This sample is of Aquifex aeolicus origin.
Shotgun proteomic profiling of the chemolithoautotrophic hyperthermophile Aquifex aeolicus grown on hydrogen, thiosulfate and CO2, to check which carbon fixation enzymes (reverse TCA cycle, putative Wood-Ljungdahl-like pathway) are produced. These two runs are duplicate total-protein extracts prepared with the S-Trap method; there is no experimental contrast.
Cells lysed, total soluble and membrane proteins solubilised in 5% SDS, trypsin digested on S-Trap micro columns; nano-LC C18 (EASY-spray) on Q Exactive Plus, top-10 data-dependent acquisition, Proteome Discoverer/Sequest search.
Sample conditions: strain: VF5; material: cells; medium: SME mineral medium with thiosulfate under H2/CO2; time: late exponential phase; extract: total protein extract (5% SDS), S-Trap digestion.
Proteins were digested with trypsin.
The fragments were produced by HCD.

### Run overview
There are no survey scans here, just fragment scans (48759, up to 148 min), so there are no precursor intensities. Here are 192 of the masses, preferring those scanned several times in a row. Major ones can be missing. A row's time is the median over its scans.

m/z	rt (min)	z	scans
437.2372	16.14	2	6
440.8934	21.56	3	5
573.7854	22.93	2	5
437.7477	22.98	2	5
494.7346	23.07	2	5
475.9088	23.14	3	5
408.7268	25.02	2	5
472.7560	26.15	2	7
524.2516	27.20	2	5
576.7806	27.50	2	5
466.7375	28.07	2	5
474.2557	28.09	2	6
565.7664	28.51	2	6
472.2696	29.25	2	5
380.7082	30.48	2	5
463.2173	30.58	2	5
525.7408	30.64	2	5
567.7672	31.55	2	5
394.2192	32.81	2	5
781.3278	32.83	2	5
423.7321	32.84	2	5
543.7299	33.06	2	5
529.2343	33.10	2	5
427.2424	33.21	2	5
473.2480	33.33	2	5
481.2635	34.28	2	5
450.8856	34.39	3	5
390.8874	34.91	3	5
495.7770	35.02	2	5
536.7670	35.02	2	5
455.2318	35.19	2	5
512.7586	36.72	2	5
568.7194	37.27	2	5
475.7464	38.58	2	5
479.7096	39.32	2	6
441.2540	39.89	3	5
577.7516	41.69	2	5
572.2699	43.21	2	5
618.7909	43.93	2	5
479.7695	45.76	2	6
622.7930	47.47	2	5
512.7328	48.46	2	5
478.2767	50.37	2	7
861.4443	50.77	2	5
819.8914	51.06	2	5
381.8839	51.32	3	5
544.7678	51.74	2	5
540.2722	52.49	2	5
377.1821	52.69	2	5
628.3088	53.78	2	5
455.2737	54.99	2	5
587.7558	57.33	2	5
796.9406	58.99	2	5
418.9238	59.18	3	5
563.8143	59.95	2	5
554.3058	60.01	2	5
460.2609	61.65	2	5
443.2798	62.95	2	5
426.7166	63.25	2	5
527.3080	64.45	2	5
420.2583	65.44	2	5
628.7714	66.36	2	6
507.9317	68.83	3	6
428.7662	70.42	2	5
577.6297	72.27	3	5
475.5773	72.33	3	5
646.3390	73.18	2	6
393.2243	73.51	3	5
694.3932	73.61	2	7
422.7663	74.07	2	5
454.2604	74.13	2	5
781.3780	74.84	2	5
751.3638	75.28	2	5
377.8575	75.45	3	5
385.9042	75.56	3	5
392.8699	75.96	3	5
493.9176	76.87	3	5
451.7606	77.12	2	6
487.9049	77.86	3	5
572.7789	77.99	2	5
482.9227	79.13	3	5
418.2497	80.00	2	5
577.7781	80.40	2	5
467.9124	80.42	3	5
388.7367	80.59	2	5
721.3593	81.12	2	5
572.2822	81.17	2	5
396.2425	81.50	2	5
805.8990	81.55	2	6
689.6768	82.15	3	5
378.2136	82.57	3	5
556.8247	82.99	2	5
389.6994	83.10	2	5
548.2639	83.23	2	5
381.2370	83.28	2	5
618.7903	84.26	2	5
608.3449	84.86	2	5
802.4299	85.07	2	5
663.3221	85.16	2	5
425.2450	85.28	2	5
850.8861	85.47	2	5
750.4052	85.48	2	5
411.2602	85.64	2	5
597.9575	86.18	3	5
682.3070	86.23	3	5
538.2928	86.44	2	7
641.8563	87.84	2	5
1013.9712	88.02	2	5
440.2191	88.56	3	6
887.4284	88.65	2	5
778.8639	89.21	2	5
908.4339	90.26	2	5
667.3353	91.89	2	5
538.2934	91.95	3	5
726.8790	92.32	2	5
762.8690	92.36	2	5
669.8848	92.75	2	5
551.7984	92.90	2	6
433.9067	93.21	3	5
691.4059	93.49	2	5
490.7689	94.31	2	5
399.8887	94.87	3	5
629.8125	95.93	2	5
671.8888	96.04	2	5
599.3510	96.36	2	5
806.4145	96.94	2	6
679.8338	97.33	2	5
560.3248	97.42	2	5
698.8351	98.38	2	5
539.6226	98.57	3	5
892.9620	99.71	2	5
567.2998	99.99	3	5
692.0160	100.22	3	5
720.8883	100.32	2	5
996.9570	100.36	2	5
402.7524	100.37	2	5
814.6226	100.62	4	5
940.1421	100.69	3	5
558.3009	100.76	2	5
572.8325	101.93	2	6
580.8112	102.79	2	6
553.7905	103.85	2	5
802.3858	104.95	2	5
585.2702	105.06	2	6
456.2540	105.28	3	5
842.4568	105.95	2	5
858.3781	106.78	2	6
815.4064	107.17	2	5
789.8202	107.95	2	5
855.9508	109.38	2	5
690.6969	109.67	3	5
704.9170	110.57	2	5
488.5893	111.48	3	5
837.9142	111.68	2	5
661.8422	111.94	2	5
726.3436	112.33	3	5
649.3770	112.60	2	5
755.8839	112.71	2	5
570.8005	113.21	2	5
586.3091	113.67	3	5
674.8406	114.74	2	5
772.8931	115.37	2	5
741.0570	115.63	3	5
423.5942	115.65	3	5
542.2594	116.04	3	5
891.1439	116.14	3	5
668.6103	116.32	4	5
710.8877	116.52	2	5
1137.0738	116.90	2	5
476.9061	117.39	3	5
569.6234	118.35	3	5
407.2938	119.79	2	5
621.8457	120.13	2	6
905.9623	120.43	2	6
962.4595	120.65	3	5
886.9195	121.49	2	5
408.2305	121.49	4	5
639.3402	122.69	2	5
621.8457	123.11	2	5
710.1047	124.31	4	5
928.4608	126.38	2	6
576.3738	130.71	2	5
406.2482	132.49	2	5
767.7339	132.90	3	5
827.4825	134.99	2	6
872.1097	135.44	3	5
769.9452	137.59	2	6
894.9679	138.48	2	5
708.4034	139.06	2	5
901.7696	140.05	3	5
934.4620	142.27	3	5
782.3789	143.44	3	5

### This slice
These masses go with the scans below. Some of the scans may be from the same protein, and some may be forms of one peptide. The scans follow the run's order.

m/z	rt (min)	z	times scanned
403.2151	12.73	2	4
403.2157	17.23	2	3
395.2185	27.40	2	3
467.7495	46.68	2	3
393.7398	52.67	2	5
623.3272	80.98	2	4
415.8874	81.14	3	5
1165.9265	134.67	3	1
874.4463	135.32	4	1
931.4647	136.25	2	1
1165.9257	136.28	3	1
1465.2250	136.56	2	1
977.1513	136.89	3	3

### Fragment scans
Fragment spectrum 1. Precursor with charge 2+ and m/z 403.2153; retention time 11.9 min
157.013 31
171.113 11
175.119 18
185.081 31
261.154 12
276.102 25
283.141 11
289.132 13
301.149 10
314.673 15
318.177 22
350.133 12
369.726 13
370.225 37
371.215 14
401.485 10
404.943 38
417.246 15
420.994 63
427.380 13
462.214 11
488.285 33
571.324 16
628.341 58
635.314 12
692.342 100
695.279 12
Shortlist: {"IGM[Oxidation]AVGNK": "99%"}
From: LL-diaminopimelate aminotransferase (dapL, O66630)
Marked peaks: 171.113 b2, 261.154 y2, 276.102 internal GM[Oxidation]A, 301.149 y3-NH3, 318.177 y3, 371.215 parent-CH4SO 2+, 417.246 y4, 488.285 y5, 571.324 y6-CH4SO, 628.341 y7-CH4SO, 635.314 y6, 692.342 y7

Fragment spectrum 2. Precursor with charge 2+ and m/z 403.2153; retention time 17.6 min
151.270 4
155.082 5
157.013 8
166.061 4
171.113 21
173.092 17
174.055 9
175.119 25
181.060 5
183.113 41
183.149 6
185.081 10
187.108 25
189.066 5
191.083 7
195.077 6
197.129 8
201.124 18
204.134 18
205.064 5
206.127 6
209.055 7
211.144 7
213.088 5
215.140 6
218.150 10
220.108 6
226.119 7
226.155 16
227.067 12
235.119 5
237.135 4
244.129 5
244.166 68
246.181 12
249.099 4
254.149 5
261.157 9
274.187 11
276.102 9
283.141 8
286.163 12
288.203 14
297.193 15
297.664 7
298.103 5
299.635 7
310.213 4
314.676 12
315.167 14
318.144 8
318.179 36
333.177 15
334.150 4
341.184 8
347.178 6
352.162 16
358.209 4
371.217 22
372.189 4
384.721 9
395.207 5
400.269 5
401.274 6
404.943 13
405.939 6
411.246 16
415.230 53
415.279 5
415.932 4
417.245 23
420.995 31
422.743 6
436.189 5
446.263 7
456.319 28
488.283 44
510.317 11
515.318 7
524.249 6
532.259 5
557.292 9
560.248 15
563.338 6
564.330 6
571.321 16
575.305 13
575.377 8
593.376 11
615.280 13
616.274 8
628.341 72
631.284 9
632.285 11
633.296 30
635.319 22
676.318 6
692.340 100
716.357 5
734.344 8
Same precursor as scan 1, but 6 min later. Recurring here: that scan's b2, y2, y3, y4, y5, y6 and y7.
Shortlist: {"IGM[Oxidation]AVGNK": "99%"}
From: LL-diaminopimelate aminotransferase (dapL, O66630)
Marked peaks: 171.113 b2, 244.129 y2-NH3, 254.149 b3-CH4SO, 261.157 y2, 318.179 y3, 371.217 parent-CH4SO 2+, 417.245 y4, 488.283 y5, 571.321 y6-CH4SO, 628.341 y7-CH4SO, 635.319 y6, 692.340 y7

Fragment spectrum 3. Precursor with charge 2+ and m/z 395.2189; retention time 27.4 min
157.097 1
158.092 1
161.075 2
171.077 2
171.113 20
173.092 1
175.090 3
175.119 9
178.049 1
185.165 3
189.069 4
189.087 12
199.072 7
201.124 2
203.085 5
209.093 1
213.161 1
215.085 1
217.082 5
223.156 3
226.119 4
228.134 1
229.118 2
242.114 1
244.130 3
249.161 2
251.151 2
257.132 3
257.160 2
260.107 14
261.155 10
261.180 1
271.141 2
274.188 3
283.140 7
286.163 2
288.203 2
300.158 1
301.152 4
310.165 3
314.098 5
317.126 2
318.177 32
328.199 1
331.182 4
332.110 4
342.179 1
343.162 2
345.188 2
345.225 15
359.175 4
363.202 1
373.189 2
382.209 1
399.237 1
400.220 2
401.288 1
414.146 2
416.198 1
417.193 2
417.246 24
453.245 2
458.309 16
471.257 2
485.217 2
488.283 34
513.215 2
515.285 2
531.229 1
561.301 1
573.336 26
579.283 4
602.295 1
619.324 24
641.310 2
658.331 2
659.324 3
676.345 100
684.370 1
Compared with scan 1, this peptide measures about 15.99 Da lighter. Recurring here: that scan's b2, y2, y3, y4 and y5. Moved by the same mass: that scan's y6 to 619.324, y7 to 676.345.
Shortlist: {"IGMAVGNK": "99%"}
From: LL-diaminopimelate aminotransferase (dapL, O66630)
Marked peaks: 157.097 internal VG, 161.075 internal GM-CO, 171.113 b2, 175.090 internal MA-CO, 189.069 internal GM, 203.085 internal MA, 228.134 internal AVG, 244.130 y2-NH3, 260.107 internal GMA, 261.155 y2, 271.141 internal VGN, 301.152 y3-NH3, 310.165 y6 2+, 318.177 y3, 342.179 internal AVGN, 359.175 internal GMAV, 373.189 b4, 399.237 y4-H2O, 400.220 y4-NH3, 417.246 y4, 471.257 y5-NH3, 488.283 y5, 602.295 y6-NH3, 619.324 y6, 659.324 y7-NH3, 676.345 y7
Likely co-fragmented peptide: DTDIAVR [z=2] - 175.119 y1, 217.082 b2, 274.188 y2, 332.110 b3, 345.225 y3, 458.309 y4, 573.336 y5

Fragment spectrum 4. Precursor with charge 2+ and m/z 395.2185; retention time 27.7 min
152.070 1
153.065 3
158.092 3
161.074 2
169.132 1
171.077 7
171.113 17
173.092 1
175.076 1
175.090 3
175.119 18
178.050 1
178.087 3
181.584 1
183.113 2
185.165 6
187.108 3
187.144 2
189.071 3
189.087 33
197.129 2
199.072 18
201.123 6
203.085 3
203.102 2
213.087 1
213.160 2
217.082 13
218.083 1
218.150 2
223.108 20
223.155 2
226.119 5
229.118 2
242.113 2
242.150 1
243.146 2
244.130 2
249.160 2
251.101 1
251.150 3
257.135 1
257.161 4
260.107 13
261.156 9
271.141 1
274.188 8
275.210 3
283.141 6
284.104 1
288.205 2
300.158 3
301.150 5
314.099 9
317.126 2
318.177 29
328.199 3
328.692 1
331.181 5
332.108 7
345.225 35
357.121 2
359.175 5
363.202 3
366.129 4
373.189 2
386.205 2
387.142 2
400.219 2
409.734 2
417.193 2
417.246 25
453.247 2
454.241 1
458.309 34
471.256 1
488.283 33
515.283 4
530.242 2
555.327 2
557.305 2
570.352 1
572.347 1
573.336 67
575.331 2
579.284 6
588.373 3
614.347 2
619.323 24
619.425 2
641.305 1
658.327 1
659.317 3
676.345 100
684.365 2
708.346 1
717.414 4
The same precursor as scan 3 and at about the same time. Recurring here: scan 3's b2, b4, y2, y3, y4, y5, y6 and y7.
Shortlist: {"IGMAVGNK": "99%"}
From: LL-diaminopimelate aminotransferase (dapL, O66630)
Marked peaks: 171.113 b2, 243.146 y2-H2O, 244.130 y2-NH3, 260.107 internal GMA, 261.156 y2, 271.141 internal VGN, 301.150 y3-NH3, 318.177 y3, 359.175 internal GMAV, 373.189 b4, 400.219 y4-NH3, 417.246 y4, 471.256 y5-NH3, 488.283 y5, 619.323 y6, 659.317 y7-NH3, 676.345 y7
Likely co-fragmented peptide: DTDIAVR [z=2] - 175.119 y1, 217.082 b2, 274.188 y2, 332.108 b3, 345.225 y3, 458.309 y4, 573.336 y5

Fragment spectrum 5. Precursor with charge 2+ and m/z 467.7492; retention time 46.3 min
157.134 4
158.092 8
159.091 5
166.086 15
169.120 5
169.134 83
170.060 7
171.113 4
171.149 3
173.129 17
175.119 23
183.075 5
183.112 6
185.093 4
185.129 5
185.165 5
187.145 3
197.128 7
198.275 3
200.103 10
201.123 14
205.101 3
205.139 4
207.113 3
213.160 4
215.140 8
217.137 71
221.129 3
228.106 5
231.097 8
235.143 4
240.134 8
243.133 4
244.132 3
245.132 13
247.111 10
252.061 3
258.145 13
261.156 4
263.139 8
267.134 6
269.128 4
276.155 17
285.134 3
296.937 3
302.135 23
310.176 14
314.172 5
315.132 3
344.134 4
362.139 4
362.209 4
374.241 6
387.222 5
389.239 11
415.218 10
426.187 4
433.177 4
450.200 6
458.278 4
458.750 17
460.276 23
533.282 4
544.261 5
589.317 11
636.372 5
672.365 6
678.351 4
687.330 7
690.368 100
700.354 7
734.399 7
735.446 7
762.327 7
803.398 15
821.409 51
Shortlist: {"IMTEALEK": "99%"}
From: LL-diaminopimelate aminotransferase (dapL, O66630)
Marked peaks: 157.134 internal AL-CO, 185.129 internal AL, 215.140 internal LE-CO, 217.137 a2, 231.097 internal TE, 243.133 internal LE, 245.132 b2, 258.145 y2-H2O, 276.155 y2, 302.135 internal TEA, 314.172 internal EAL, 362.139 internal MTE, 389.239 y3, 415.218 internal TEAL, 433.177 internal MTEA, 460.276 y4, 589.317 y5, 690.368 y6, 803.398 y7-H2O, 821.409 y7

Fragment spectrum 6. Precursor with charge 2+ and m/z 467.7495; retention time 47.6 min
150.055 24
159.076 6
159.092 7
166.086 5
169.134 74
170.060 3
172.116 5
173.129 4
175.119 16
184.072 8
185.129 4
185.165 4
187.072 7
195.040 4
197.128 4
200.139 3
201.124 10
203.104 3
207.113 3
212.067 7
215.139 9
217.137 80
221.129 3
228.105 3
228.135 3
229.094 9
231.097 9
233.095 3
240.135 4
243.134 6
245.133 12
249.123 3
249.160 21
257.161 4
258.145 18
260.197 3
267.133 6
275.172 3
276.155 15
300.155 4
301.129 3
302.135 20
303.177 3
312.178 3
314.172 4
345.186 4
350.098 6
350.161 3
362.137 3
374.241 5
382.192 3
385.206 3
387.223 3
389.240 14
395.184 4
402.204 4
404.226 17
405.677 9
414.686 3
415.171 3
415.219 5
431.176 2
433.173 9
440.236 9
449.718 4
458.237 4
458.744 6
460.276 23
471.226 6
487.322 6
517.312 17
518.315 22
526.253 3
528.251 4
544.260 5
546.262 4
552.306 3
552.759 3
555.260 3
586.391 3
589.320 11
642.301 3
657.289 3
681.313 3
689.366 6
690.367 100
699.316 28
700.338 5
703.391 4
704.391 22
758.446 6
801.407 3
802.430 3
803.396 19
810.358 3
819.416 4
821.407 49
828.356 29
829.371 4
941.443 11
The same precursor as scan 5. Shared peaks include that scan's b2, y2, y3, y4, y5, y6 and y7.
Shortlist: {"IMTEALEK": "99%"}
From: LL-diaminopimelate aminotransferase (dapL, O66630)
Marked peaks: 217.137 a2, 245.133 b2, 258.145 y2-H2O, 276.155 y2, 302.135 internal TEA, 314.172 internal EAL, 362.137 internal MTE, 389.240 y3, 402.204 y7-H2O 2+, 415.219 internal TEAL, 433.173 internal MTEA, 458.744 parent-H2O 2+, 460.276 y4, 528.251 b5-H2O, 546.262 b5, 589.320 y5, 690.367 y6, 803.396 y7-H2O, 821.407 y7
Likely co-fragmented peptide: ADLYLEGSDQHR [z=3] - 175.119 y1, 187.072 b2, 300.155 b3, 312.178 y2, 440.236 y3, 555.260 y4, 642.301 y5, 699.316 y6, 828.356 y7, 941.443 y8

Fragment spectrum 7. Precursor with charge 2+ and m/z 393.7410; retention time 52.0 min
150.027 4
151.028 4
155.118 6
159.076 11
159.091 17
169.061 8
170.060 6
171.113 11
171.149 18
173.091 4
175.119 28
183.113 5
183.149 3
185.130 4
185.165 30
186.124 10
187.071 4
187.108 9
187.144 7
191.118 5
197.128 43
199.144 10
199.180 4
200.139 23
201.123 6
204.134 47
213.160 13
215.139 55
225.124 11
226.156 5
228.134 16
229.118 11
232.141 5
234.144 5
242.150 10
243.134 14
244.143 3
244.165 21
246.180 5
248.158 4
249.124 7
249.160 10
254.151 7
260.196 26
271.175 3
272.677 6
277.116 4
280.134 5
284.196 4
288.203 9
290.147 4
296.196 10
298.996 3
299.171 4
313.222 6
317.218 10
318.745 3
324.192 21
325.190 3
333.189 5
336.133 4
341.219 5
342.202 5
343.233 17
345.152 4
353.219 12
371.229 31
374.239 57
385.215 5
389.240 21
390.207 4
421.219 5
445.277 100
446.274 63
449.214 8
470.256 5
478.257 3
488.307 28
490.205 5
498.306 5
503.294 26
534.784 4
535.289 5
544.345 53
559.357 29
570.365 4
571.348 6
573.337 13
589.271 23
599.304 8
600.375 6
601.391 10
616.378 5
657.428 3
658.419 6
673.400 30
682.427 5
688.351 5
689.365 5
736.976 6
Shortlist: {"ELVAGLGK": "99%"}
From: LL-diaminopimelate aminotransferase (dapL, O66630)
Marked peaks: 186.124 y2-H2O, 187.108 y2-NH3, 204.134 y2, 215.139 a2, 225.124 b2-H2O, 228.134 internal VAG, 242.150 internal AGL, 243.134 b2, 272.677 y6 2+, 284.196 internal LVA, 299.171 internal AGLG, 317.218 y3, 324.192 b3-H2O, 341.219 internal LVAG, 342.202 b3, 374.239 y4, 445.277 y5, 470.256 b5, 544.345 y6, 657.428 y7

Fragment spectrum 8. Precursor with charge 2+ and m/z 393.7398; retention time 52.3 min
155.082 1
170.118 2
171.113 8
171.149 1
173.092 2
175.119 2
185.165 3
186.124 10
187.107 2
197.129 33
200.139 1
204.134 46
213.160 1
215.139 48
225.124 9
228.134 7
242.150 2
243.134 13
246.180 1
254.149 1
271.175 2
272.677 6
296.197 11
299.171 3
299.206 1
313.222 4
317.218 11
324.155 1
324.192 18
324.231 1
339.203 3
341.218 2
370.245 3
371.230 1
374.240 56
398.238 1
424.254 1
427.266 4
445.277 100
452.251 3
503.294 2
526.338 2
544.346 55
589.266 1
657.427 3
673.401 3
Same precursor as scan 7 and at about the same time. The peaks in common include that scan's b2, y2, y3, y4, y5, y6, y6 2+ and y7.
Shortlist: {"ELVAGLGK": "99%"}
From: LL-diaminopimelate aminotransferase (dapL, O66630)
Marked peaks: 171.113 internal VA, 185.165 internal LV-CO, 186.124 y2-H2O, 187.107 y2-NH3, 204.134 y2, 213.160 internal LV, 215.139 a2, 225.124 b2-H2O, 228.134 internal VAG, 242.150 internal AGL, 243.134 b2, 272.677 y6 2+, 299.171 internal AGLG, 299.206 y3-H2O, 317.218 y3, 324.192 b3-H2O, 341.218 internal LVAG, 374.240 y4, 445.277 y5, 452.251 b5-H2O, 544.346 y6, 657.427 y7

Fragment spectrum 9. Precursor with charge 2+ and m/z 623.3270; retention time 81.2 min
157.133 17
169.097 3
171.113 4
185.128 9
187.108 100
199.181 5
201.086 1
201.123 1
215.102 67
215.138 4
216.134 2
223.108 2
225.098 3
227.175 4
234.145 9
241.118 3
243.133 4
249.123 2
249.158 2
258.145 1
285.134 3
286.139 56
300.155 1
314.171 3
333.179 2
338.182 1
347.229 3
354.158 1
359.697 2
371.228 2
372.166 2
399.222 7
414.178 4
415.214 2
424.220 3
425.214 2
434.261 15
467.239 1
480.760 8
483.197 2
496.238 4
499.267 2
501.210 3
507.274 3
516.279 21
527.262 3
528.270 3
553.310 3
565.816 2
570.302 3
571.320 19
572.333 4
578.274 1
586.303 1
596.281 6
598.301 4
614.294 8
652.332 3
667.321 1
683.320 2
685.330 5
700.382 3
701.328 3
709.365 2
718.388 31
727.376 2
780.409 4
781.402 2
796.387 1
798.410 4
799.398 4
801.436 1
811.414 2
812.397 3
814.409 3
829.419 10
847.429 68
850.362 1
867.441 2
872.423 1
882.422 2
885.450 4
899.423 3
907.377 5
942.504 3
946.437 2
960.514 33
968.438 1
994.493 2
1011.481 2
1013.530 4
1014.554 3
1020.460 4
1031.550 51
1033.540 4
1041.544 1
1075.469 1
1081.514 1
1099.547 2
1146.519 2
Shortlist: {"DVAIEFHSLSK": "99%"}
From: LL-diaminopimelate aminotransferase (dapL, O66630)
Marked peaks: 157.133 internal AI-CO, 171.113 internal VA, 185.128 internal AI, 187.108 a2, 201.123 internal SL, 215.102 b2, 215.138 internal IE-CO, 216.134 y2-H2O, 225.098 internal HS, 234.145 y2, 243.133 internal IE, 258.145 a3, 285.134 internal FH, 286.139 b3, 314.171 internal AIE, 338.182 internal HSL, 347.229 y3, 354.158 internal FHS-H2O, 359.697 y6 2+, 371.228 a4, 372.166 internal FHS, 399.222 b4, 414.178 internal EFH, 415.214 y7-H2O 2+, 424.220 y7 2+, 425.214 internal HSLS, 434.261 y4, 480.760 y8 2+, 501.210 internal EFHS, 507.274 y9-H2O 2+, 516.279 y9 2+, 527.262 internal IEFH, 528.270 b5, 553.310 y5-H2O, 565.816 y10 2+, 571.320 y5, 700.382 y6-H2O, 718.388 y6, 812.397 b7, 829.419 y7-H2O, 847.429 y7, 899.423 b8, 942.504 y8-H2O, 960.514 y8, 994.493 b9-H2O, 1031.550 y9, 1099.547 b10

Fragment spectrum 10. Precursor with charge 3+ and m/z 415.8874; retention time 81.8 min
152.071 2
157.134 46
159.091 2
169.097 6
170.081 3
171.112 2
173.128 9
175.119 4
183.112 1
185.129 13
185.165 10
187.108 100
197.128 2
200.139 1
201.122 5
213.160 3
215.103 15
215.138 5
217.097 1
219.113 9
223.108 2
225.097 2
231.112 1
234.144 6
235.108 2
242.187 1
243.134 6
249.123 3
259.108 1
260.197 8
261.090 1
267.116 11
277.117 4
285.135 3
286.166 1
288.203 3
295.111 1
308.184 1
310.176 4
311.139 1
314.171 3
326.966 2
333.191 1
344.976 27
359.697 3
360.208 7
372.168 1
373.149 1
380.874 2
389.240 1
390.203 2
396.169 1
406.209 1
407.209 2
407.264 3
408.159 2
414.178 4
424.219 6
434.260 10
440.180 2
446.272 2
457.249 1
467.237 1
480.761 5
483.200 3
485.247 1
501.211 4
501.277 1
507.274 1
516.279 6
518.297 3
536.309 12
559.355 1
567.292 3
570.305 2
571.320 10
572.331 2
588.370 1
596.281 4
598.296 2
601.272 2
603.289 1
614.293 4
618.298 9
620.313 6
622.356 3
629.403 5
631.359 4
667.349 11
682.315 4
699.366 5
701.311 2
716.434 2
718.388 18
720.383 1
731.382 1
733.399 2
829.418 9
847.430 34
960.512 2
The same neutral mass as scan 9, at another charge. The peaks in common include that scan's y5, y6, y6 2+, y7, y7 2+, y8, y8 2+ and y9 2+.
Shortlist: {"DVAIEFHSLSK": "99%"}
From: LL-diaminopimelate aminotransferase (dapL, O66630)
Marked peaks: 187.108 a2, 215.103 b2, 234.144 y2, 286.166 y5 2+, 314.171 internal AIE, 359.697 y6 2+, 372.168 internal FHS, 390.203 internal IEF, 396.169 internal EFH-H2O, 414.178 internal EFH, 424.219 y7 2+, 434.260 y4, 480.761 y8 2+, 485.247 internal FHSL, 501.211 internal EFHS, 507.274 y9-H2O 2+, 516.279 y9 2+, 571.320 y5, 718.388 y6, 829.418 y7-H2O, 847.430 y7, 960.512 y8

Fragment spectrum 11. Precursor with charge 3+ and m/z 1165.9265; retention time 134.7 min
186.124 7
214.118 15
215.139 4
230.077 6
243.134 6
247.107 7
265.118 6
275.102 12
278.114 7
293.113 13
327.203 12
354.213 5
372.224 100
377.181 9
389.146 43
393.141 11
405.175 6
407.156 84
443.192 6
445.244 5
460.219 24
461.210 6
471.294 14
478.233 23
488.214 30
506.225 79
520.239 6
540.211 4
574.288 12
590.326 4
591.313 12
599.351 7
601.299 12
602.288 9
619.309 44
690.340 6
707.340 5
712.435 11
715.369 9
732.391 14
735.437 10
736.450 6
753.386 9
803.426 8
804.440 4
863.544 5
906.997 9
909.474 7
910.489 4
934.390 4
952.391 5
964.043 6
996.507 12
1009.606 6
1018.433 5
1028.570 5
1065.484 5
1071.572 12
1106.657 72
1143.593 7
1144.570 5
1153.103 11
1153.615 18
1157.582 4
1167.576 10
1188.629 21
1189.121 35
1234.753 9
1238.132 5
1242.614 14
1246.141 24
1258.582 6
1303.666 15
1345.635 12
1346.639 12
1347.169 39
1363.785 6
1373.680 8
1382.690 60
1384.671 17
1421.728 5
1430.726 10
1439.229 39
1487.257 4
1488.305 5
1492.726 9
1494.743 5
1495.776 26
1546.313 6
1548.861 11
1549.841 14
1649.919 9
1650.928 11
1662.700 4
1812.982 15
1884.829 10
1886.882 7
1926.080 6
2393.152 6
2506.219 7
Shortlist: {"EYNVIIASDN[Deamidated]AYSEIYTGQEKPPSILQVPGAK": "98%"}
From: LL-diaminopimelate aminotransferase (dapL, O66630)
Marked peaks: 186.124 internal NV-CO, 214.118 internal NV, 215.139 internal EI-CO, 243.134 internal EI, 265.118 a2, 275.102 b2-H2O, 278.114 internal YN, 293.113 b2, 327.203 internal NVI, 354.213 y4-H2O, 372.224 y4, 377.181 internal YNV, 389.146 b3-H2O, 407.156 b3, 471.294 y5, 478.233 a4, 488.214 b4-H2O, 506.225 b4, 591.313 a5, 599.351 y6, 601.299 b5-H2O, 602.288 b5-NH3, 619.309 b5, 712.435 y7, 715.369 b6-NH3, 732.391 b6, 803.426 b7, 906.997 y17 2+, 1009.606 y10, 1071.572 y20 2+, 1106.657 y11, 1153.103 y21 2+, 1188.629 y22 2+, 1189.121 y22 2+ M+1, 1234.753 y12, 1246.141 y23 2+, 1303.666 y24 2+, 1347.169 y25 2+, 1363.785 y13, 1373.680 y26-H2O 2+, 1382.690 y26 2+, 1430.726 y27-NH3 2+, 1439.229 y27 2+, 1487.257 y28-NH3 2+, 1495.776 y28 2+, 1548.861 y15, 1649.919 y16, 1650.928 y16 M+1, 1812.982 y17, 1926.080 y18

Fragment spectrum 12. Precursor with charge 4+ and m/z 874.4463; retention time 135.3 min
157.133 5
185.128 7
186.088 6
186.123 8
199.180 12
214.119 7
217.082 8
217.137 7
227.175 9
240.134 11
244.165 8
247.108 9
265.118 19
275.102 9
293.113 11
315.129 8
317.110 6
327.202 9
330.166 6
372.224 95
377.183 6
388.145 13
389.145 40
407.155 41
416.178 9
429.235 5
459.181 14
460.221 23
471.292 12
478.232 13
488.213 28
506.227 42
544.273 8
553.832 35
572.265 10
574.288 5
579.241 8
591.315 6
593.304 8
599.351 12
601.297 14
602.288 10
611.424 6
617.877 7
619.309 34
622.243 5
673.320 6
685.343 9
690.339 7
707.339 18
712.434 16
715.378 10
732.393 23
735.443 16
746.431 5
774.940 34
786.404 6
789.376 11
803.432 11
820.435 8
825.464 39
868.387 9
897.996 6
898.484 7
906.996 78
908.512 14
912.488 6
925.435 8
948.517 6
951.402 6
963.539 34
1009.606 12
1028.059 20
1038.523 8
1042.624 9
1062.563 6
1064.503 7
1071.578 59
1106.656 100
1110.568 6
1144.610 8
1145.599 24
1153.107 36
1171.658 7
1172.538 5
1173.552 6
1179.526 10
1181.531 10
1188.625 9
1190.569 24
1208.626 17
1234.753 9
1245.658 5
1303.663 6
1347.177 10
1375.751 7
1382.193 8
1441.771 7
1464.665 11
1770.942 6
Relative to scan 11, this peptide measures about 1.00 Da lighter. Recurring here: that scan's y7, y10, y11, y12, y17 2+, y20 2+, y21 2+ and y22 2+. Moved by the same mass, divided by the ion's charge: that scan's y23 2+ to 1245.658, y26 2+ to 1382.193.
Shortlist: {"EYNVIIASDNAYSEIYTGQEKPPSILQVPGAK": "99%"}
From: LL-diaminopimelate aminotransferase (dapL, O66630)
Marked peaks: 157.133 internal IA-CO, 185.128 internal IA, 186.088 internal NA, 186.123 internal NV-CO, 199.180 internal II-CO, 214.119 internal NV, 217.082 internal SE, 227.175 internal II, 265.118 a2, 275.102 b2-H2O, 293.113 b2, 315.129 internal GQE, 317.110 internal SDN, 327.202 internal NVI, 330.166 internal SEI, 372.224 y4, 377.183 internal YNV, 388.145 internal ASDN, 389.145 b3-H2O, 407.155 b3, 416.178 internal TGQE, 471.292 y5, 478.232 a4, 488.213 b4-H2O, 506.227 b4, 553.832 y11 2+, 591.315 a5, 599.351 y6, 601.297 b5-H2O, 602.288 b5-NH3, 617.877 y12 2+, 619.309 b5, 712.434 y7, 732.393 b6, 746.431 y14 2+, 774.940 y15 2+, 786.404 b7-NH3, 803.432 b7, 825.464 y16 2+, 897.996 y17-H2O 2+, 898.484 y17-NH3 2+, 906.996 y17 2+, 963.539 y18 2+, 1009.606 y10, 1028.059 y19 2+, 1062.563 y20-H2O 2+, 1071.578 y20 2+, 1106.656 y11, 1153.107 y21 2+, 1173.552 b11-NH3, 1188.625 y22 2+, 1190.569 b11, 1234.753 y12, 1245.658 y23 2+, 1382.193 y26 2+

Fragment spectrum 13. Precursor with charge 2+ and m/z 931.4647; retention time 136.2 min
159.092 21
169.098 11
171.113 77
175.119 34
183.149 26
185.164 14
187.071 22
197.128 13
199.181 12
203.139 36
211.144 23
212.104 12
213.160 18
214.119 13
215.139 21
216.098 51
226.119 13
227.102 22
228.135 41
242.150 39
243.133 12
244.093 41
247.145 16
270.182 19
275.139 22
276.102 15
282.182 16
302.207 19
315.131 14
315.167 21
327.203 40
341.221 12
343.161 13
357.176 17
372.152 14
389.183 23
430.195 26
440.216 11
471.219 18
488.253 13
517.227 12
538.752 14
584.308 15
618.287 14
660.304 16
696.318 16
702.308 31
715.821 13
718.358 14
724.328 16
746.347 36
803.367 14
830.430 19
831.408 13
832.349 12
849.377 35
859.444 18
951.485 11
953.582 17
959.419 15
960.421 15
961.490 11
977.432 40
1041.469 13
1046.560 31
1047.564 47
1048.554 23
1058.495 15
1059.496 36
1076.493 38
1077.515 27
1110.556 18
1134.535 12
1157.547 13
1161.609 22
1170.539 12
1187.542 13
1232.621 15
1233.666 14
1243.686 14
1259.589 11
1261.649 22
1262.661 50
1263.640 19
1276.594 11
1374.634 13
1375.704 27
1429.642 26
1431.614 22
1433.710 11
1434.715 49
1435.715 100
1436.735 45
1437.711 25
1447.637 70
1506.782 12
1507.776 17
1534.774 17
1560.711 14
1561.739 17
Shortlist: {"TNVDSGQFGAVQDAGIVAL": "99%"}
From: LL-diaminopimelate aminotransferase (dapL, O66630)
Marked peaks: 203.139 y2, 216.098 b2, 228.135 internal GAV, 242.150 internal AGI, 244.093 internal DAG, 270.182 internal GIV, 302.207 y3, 315.131 internal QDA, 315.167 b3, 341.221 internal AGIV, 343.161 internal VQD, 357.176 internal DAGI, 372.152 internal QDAG, 430.195 b4, 517.227 b5, 702.308 b7, 832.349 b8-NH3, 849.377 b8, 959.419 b10-H2O, 960.421 b10-NH3, 977.432 b10, 1058.495 b11-H2O, 1076.493 b11, 1187.542 b12-NH3, 1429.642 b15-H2O, 1447.637 b15, 1560.711 b16

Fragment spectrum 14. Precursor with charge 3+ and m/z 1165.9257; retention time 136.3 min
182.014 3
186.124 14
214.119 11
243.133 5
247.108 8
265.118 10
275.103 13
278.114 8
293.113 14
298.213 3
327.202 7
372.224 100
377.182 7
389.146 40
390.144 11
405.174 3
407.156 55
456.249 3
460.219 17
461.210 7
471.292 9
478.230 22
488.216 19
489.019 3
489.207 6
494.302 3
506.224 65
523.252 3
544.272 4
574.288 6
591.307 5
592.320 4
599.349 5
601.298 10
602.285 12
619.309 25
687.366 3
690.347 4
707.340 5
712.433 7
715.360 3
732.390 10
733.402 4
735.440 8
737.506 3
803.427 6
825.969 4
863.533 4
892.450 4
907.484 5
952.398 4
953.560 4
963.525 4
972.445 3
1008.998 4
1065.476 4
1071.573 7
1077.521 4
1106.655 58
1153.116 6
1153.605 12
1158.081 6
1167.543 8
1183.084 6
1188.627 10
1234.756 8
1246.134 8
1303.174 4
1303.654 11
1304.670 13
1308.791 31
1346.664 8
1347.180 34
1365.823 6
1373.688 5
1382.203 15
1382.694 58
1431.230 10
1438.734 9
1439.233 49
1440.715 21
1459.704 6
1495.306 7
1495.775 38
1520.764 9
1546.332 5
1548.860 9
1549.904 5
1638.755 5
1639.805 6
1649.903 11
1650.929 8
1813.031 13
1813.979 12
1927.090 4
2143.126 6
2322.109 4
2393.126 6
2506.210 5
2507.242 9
The same precursor as scan 11, but 2 min later. Recurring here: that scan's y21 2+, y22 2+, y23 2+, y24 2+, y25 2+, y26 2+, y27 2+ and y28 2+.
Shortlist: {"EYNVIIASDN[Deamidated]AYSEIYTGQEKPPSILQVPGAK": "75%", "EYNVIIASDNAYSEIYTGQ[Deamidated]EKPPSILQVPGAK": "15%"}
Same sequence; the site is what is uncertain.
From: LL-diaminopimelate aminotransferase (dapL, O66630)
Marked peaks (best match): 186.124 internal NV-CO, 214.119 internal NV, 243.133 internal EI, 265.118 a2, 275.103 b2-H2O, 278.114 internal YN, 293.113 b2, 298.213 internal IIA, 327.202 internal NVI, 372.224 y4, 377.182 internal YNV, 389.146 b3-H2O, 407.156 b3, 471.292 y5, 478.230 a4, 488.216 b4-H2O, 506.224 b4, 599.349 y6, 601.298 b5-H2O, 602.285 b5-NH3, 619.309 b5, 712.433 y7, 715.360 b6-NH3, 732.390 b6, 803.427 b7, 963.525 y18 2+, 1071.573 y20 2+, 1106.655 y11, 1153.116 y21 2+, 1188.627 y22 2+, 1234.756 y12, 1246.134 y23 2+, 1303.654 y24 2+, 1347.180 y25 2+, 1373.688 y26-H2O 2+, 1382.694 y26 2+, 1439.233 y27 2+, 1495.775 y28 2+, 1548.860 y15, 1639.805 b30 2+, 1649.903 y16

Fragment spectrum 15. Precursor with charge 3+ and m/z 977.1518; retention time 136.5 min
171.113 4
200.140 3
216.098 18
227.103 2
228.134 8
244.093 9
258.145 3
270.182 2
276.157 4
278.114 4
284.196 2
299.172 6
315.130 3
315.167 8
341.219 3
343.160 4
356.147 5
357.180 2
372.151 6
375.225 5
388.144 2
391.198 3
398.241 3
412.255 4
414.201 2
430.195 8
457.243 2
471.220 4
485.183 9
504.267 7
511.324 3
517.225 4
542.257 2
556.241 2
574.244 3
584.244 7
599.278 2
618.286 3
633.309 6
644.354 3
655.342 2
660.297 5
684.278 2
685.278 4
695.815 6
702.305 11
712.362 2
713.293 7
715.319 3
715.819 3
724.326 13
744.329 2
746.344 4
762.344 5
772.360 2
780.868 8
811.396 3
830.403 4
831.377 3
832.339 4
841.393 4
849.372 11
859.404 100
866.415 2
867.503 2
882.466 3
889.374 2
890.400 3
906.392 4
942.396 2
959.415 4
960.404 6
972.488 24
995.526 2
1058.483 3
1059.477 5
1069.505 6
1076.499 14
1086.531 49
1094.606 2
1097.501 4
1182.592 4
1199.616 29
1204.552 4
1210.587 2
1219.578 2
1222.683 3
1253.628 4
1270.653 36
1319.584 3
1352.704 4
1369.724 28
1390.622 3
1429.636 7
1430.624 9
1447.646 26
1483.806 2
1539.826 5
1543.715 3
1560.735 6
Compared with scan 13, this peptide measures about 1067.52 Da heavier. Recurring here: scan 13's b3, b4, b5, b7, b8, b11, b15 and b16. Moved by the same mass: that scan's y2 to 1270.653 (y11 here), y3 to 1369.724 (y12 here).
Shortlist: {"TNVDSGQFGAVQDAGIVALNLPEEEVEK": "99%"}
From: LL-diaminopimelate aminotransferase (dapL, O66630)
Marked peaks: 171.113 internal AV, 200.140 internal VQ-CO, 216.098 b2, 227.103 internal PE, 228.134 internal VQ, 244.093 internal QD, 258.145 y2-H2O, 270.182 internal GIV, 276.157 y2, 284.196 internal IVA, 299.172 internal AVQ, 315.130 internal QDA, 315.167 b3, 341.219 internal LNL, 343.160 internal VQD, 356.147 internal PEE, 357.180 internal DAGI, 372.151 internal QDAG, 375.225 y3, 388.144 internal DSGQ, 398.241 internal VALN, 412.255 internal ALNL, 414.201 internal AVQD, 430.195 b4, 504.267 y4, 517.225 b5, 556.241 b6-H2O, 574.244 b6, 633.309 y5, 685.278 b7-NH3, 702.305 b7, 762.344 y6, 841.393 y7-H2O, 849.372 b8, 859.404 y7, 889.374 b9-NH3, 906.392 b9, 959.415 b10-H2O, 960.404 b10-NH3, 972.488 y8, 1058.483 b11-H2O, 1059.477 b11-NH3, 1069.505 y9-NH3, 1076.499 b11, 1086.531 y9, 1182.592 y10-NH3, 1199.616 y10, 1204.552 b12, 1253.628 y11-NH3, 1270.653 y11, 1319.584 b13, 1352.704 y12-NH3, 1369.724 y12, 1390.622 b14, 1429.636 b15-H2O, 1430.624 b15-NH3, 1447.646 b15, 1539.826 y14, 1543.715 b16-NH3, 1560.735 b16

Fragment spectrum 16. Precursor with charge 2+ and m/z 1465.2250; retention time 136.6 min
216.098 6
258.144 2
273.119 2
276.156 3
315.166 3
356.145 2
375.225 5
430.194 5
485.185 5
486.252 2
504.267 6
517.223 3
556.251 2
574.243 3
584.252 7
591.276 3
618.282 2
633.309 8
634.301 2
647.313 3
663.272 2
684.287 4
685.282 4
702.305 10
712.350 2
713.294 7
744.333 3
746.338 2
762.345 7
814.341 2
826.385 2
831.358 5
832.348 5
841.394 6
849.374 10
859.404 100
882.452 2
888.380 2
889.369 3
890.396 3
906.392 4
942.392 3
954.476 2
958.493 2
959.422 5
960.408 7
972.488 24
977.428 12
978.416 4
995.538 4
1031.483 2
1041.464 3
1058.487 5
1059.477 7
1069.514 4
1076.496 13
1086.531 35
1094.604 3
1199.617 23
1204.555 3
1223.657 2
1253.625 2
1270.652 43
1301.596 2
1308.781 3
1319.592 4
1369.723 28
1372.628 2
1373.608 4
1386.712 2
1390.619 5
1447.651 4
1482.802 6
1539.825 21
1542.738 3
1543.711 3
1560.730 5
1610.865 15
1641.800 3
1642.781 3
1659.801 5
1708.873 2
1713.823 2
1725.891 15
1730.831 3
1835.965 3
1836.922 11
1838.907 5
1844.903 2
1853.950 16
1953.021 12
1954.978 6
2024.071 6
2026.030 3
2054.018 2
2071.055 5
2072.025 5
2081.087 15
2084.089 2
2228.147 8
The same neutral mass as scan 15, at another charge and at about the same time. Recurring here: that scan's y6, y7, y8, y9, y10, y11, y12 and y14.
Shortlist: {"TNVDSGQFGAVQDAGIVALNLPEEEVEK": "99%"}
From: LL-diaminopimelate aminotransferase (dapL, O66630)
Marked peaks: 216.098 b2, 258.144 y2-H2O, 273.119 internal SGQ, 276.156 y2, 315.166 b3, 356.145 internal PEE, 375.225 y3, 430.194 b4, 485.185 internal PEEE, 486.252 y4-H2O, 504.267 y4, 517.223 b5, 574.243 b6, 633.309 y5, 685.282 b7-NH3, 702.305 b7, 713.294 internal PEEEVE, 762.345 y6, 831.358 b8-H2O, 832.348 b8-NH3, 841.394 y7-H2O, 849.374 b8, 859.404 y7, 888.380 b9-H2O, 889.369 b9-NH3, 906.392 b9, 954.476 y8-H2O, 959.422 b10-H2O, 960.408 b10-NH3, 972.488 y8, 977.428 b10, 1058.487 b11-H2O, 1059.477 b11-NH3, 1069.514 y9-NH3, 1076.496 b11, 1086.531 y9, 1199.617 y10, 1204.555 b12, 1253.625 y11-NH3, 1270.652 y11, 1319.592 b13, 1369.723 y12, 1373.608 b14-NH3, 1390.619 b14, 1447.651 b15, 1482.802 y13, 1539.825 y14, 1543.711 b16-NH3, 1560.730 b16, 1610.865 y15, 1641.800 b17-H2O, 1642.781 b17-NH3, 1659.801 b17, 1708.873 y16-NH3, 1713.823 b18-NH3, 1725.891 y16, 1730.831 b18, 1836.922 y17-NH3, 1853.950 y17, 1953.021 y18, 2024.071 y19, 2054.018 b21-NH3, 2071.055 b21, 2081.087 y20, 2228.147 y21

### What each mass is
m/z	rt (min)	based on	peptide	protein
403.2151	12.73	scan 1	IGM[Oxidation]AVGNK	dapL
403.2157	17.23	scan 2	IGM[Oxidation]AVGNK	dapL
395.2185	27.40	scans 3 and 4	IGMAVGNK	dapL
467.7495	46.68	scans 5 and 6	IMTEALEK	dapL
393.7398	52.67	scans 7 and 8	ELVAGLGK	dapL
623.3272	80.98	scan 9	DVAIEFHSLSK	dapL
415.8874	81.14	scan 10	DVAIEFHSLSK	dapL
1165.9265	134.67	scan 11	EYNVIIASDN[Deamidated]AYSEIYTGQEKPPSILQVPGAK	dapL
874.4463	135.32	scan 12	EYNVIIASDNAYSEIYTGQEKPPSILQVPGAK	dapL
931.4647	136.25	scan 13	TNVDSGQFGAVQDAGIVAL	dapL
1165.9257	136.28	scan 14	EYNVIIASDN[Deamidated]AYSEIYTGQEKPPSILQVPGAK (site uncertain)	dapL
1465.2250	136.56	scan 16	TNVDSGQFGAVQDAGIVALNLPEEEVEK	dapL
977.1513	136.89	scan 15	TNVDSGQFGAVQDAGIVALNLPEEEVEK	dapL

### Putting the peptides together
- Scans 1, 2, 3, 4, 5, 6, 7, 8, 9, 10, 11, 12, 13, 14, 15 and 16: 7 peptides of LL-diaminopimelate aminotransferase (dapL, O66630). These scans cover residues 197-239, 248-263, 266-293 and 304-311 of its 387 residues.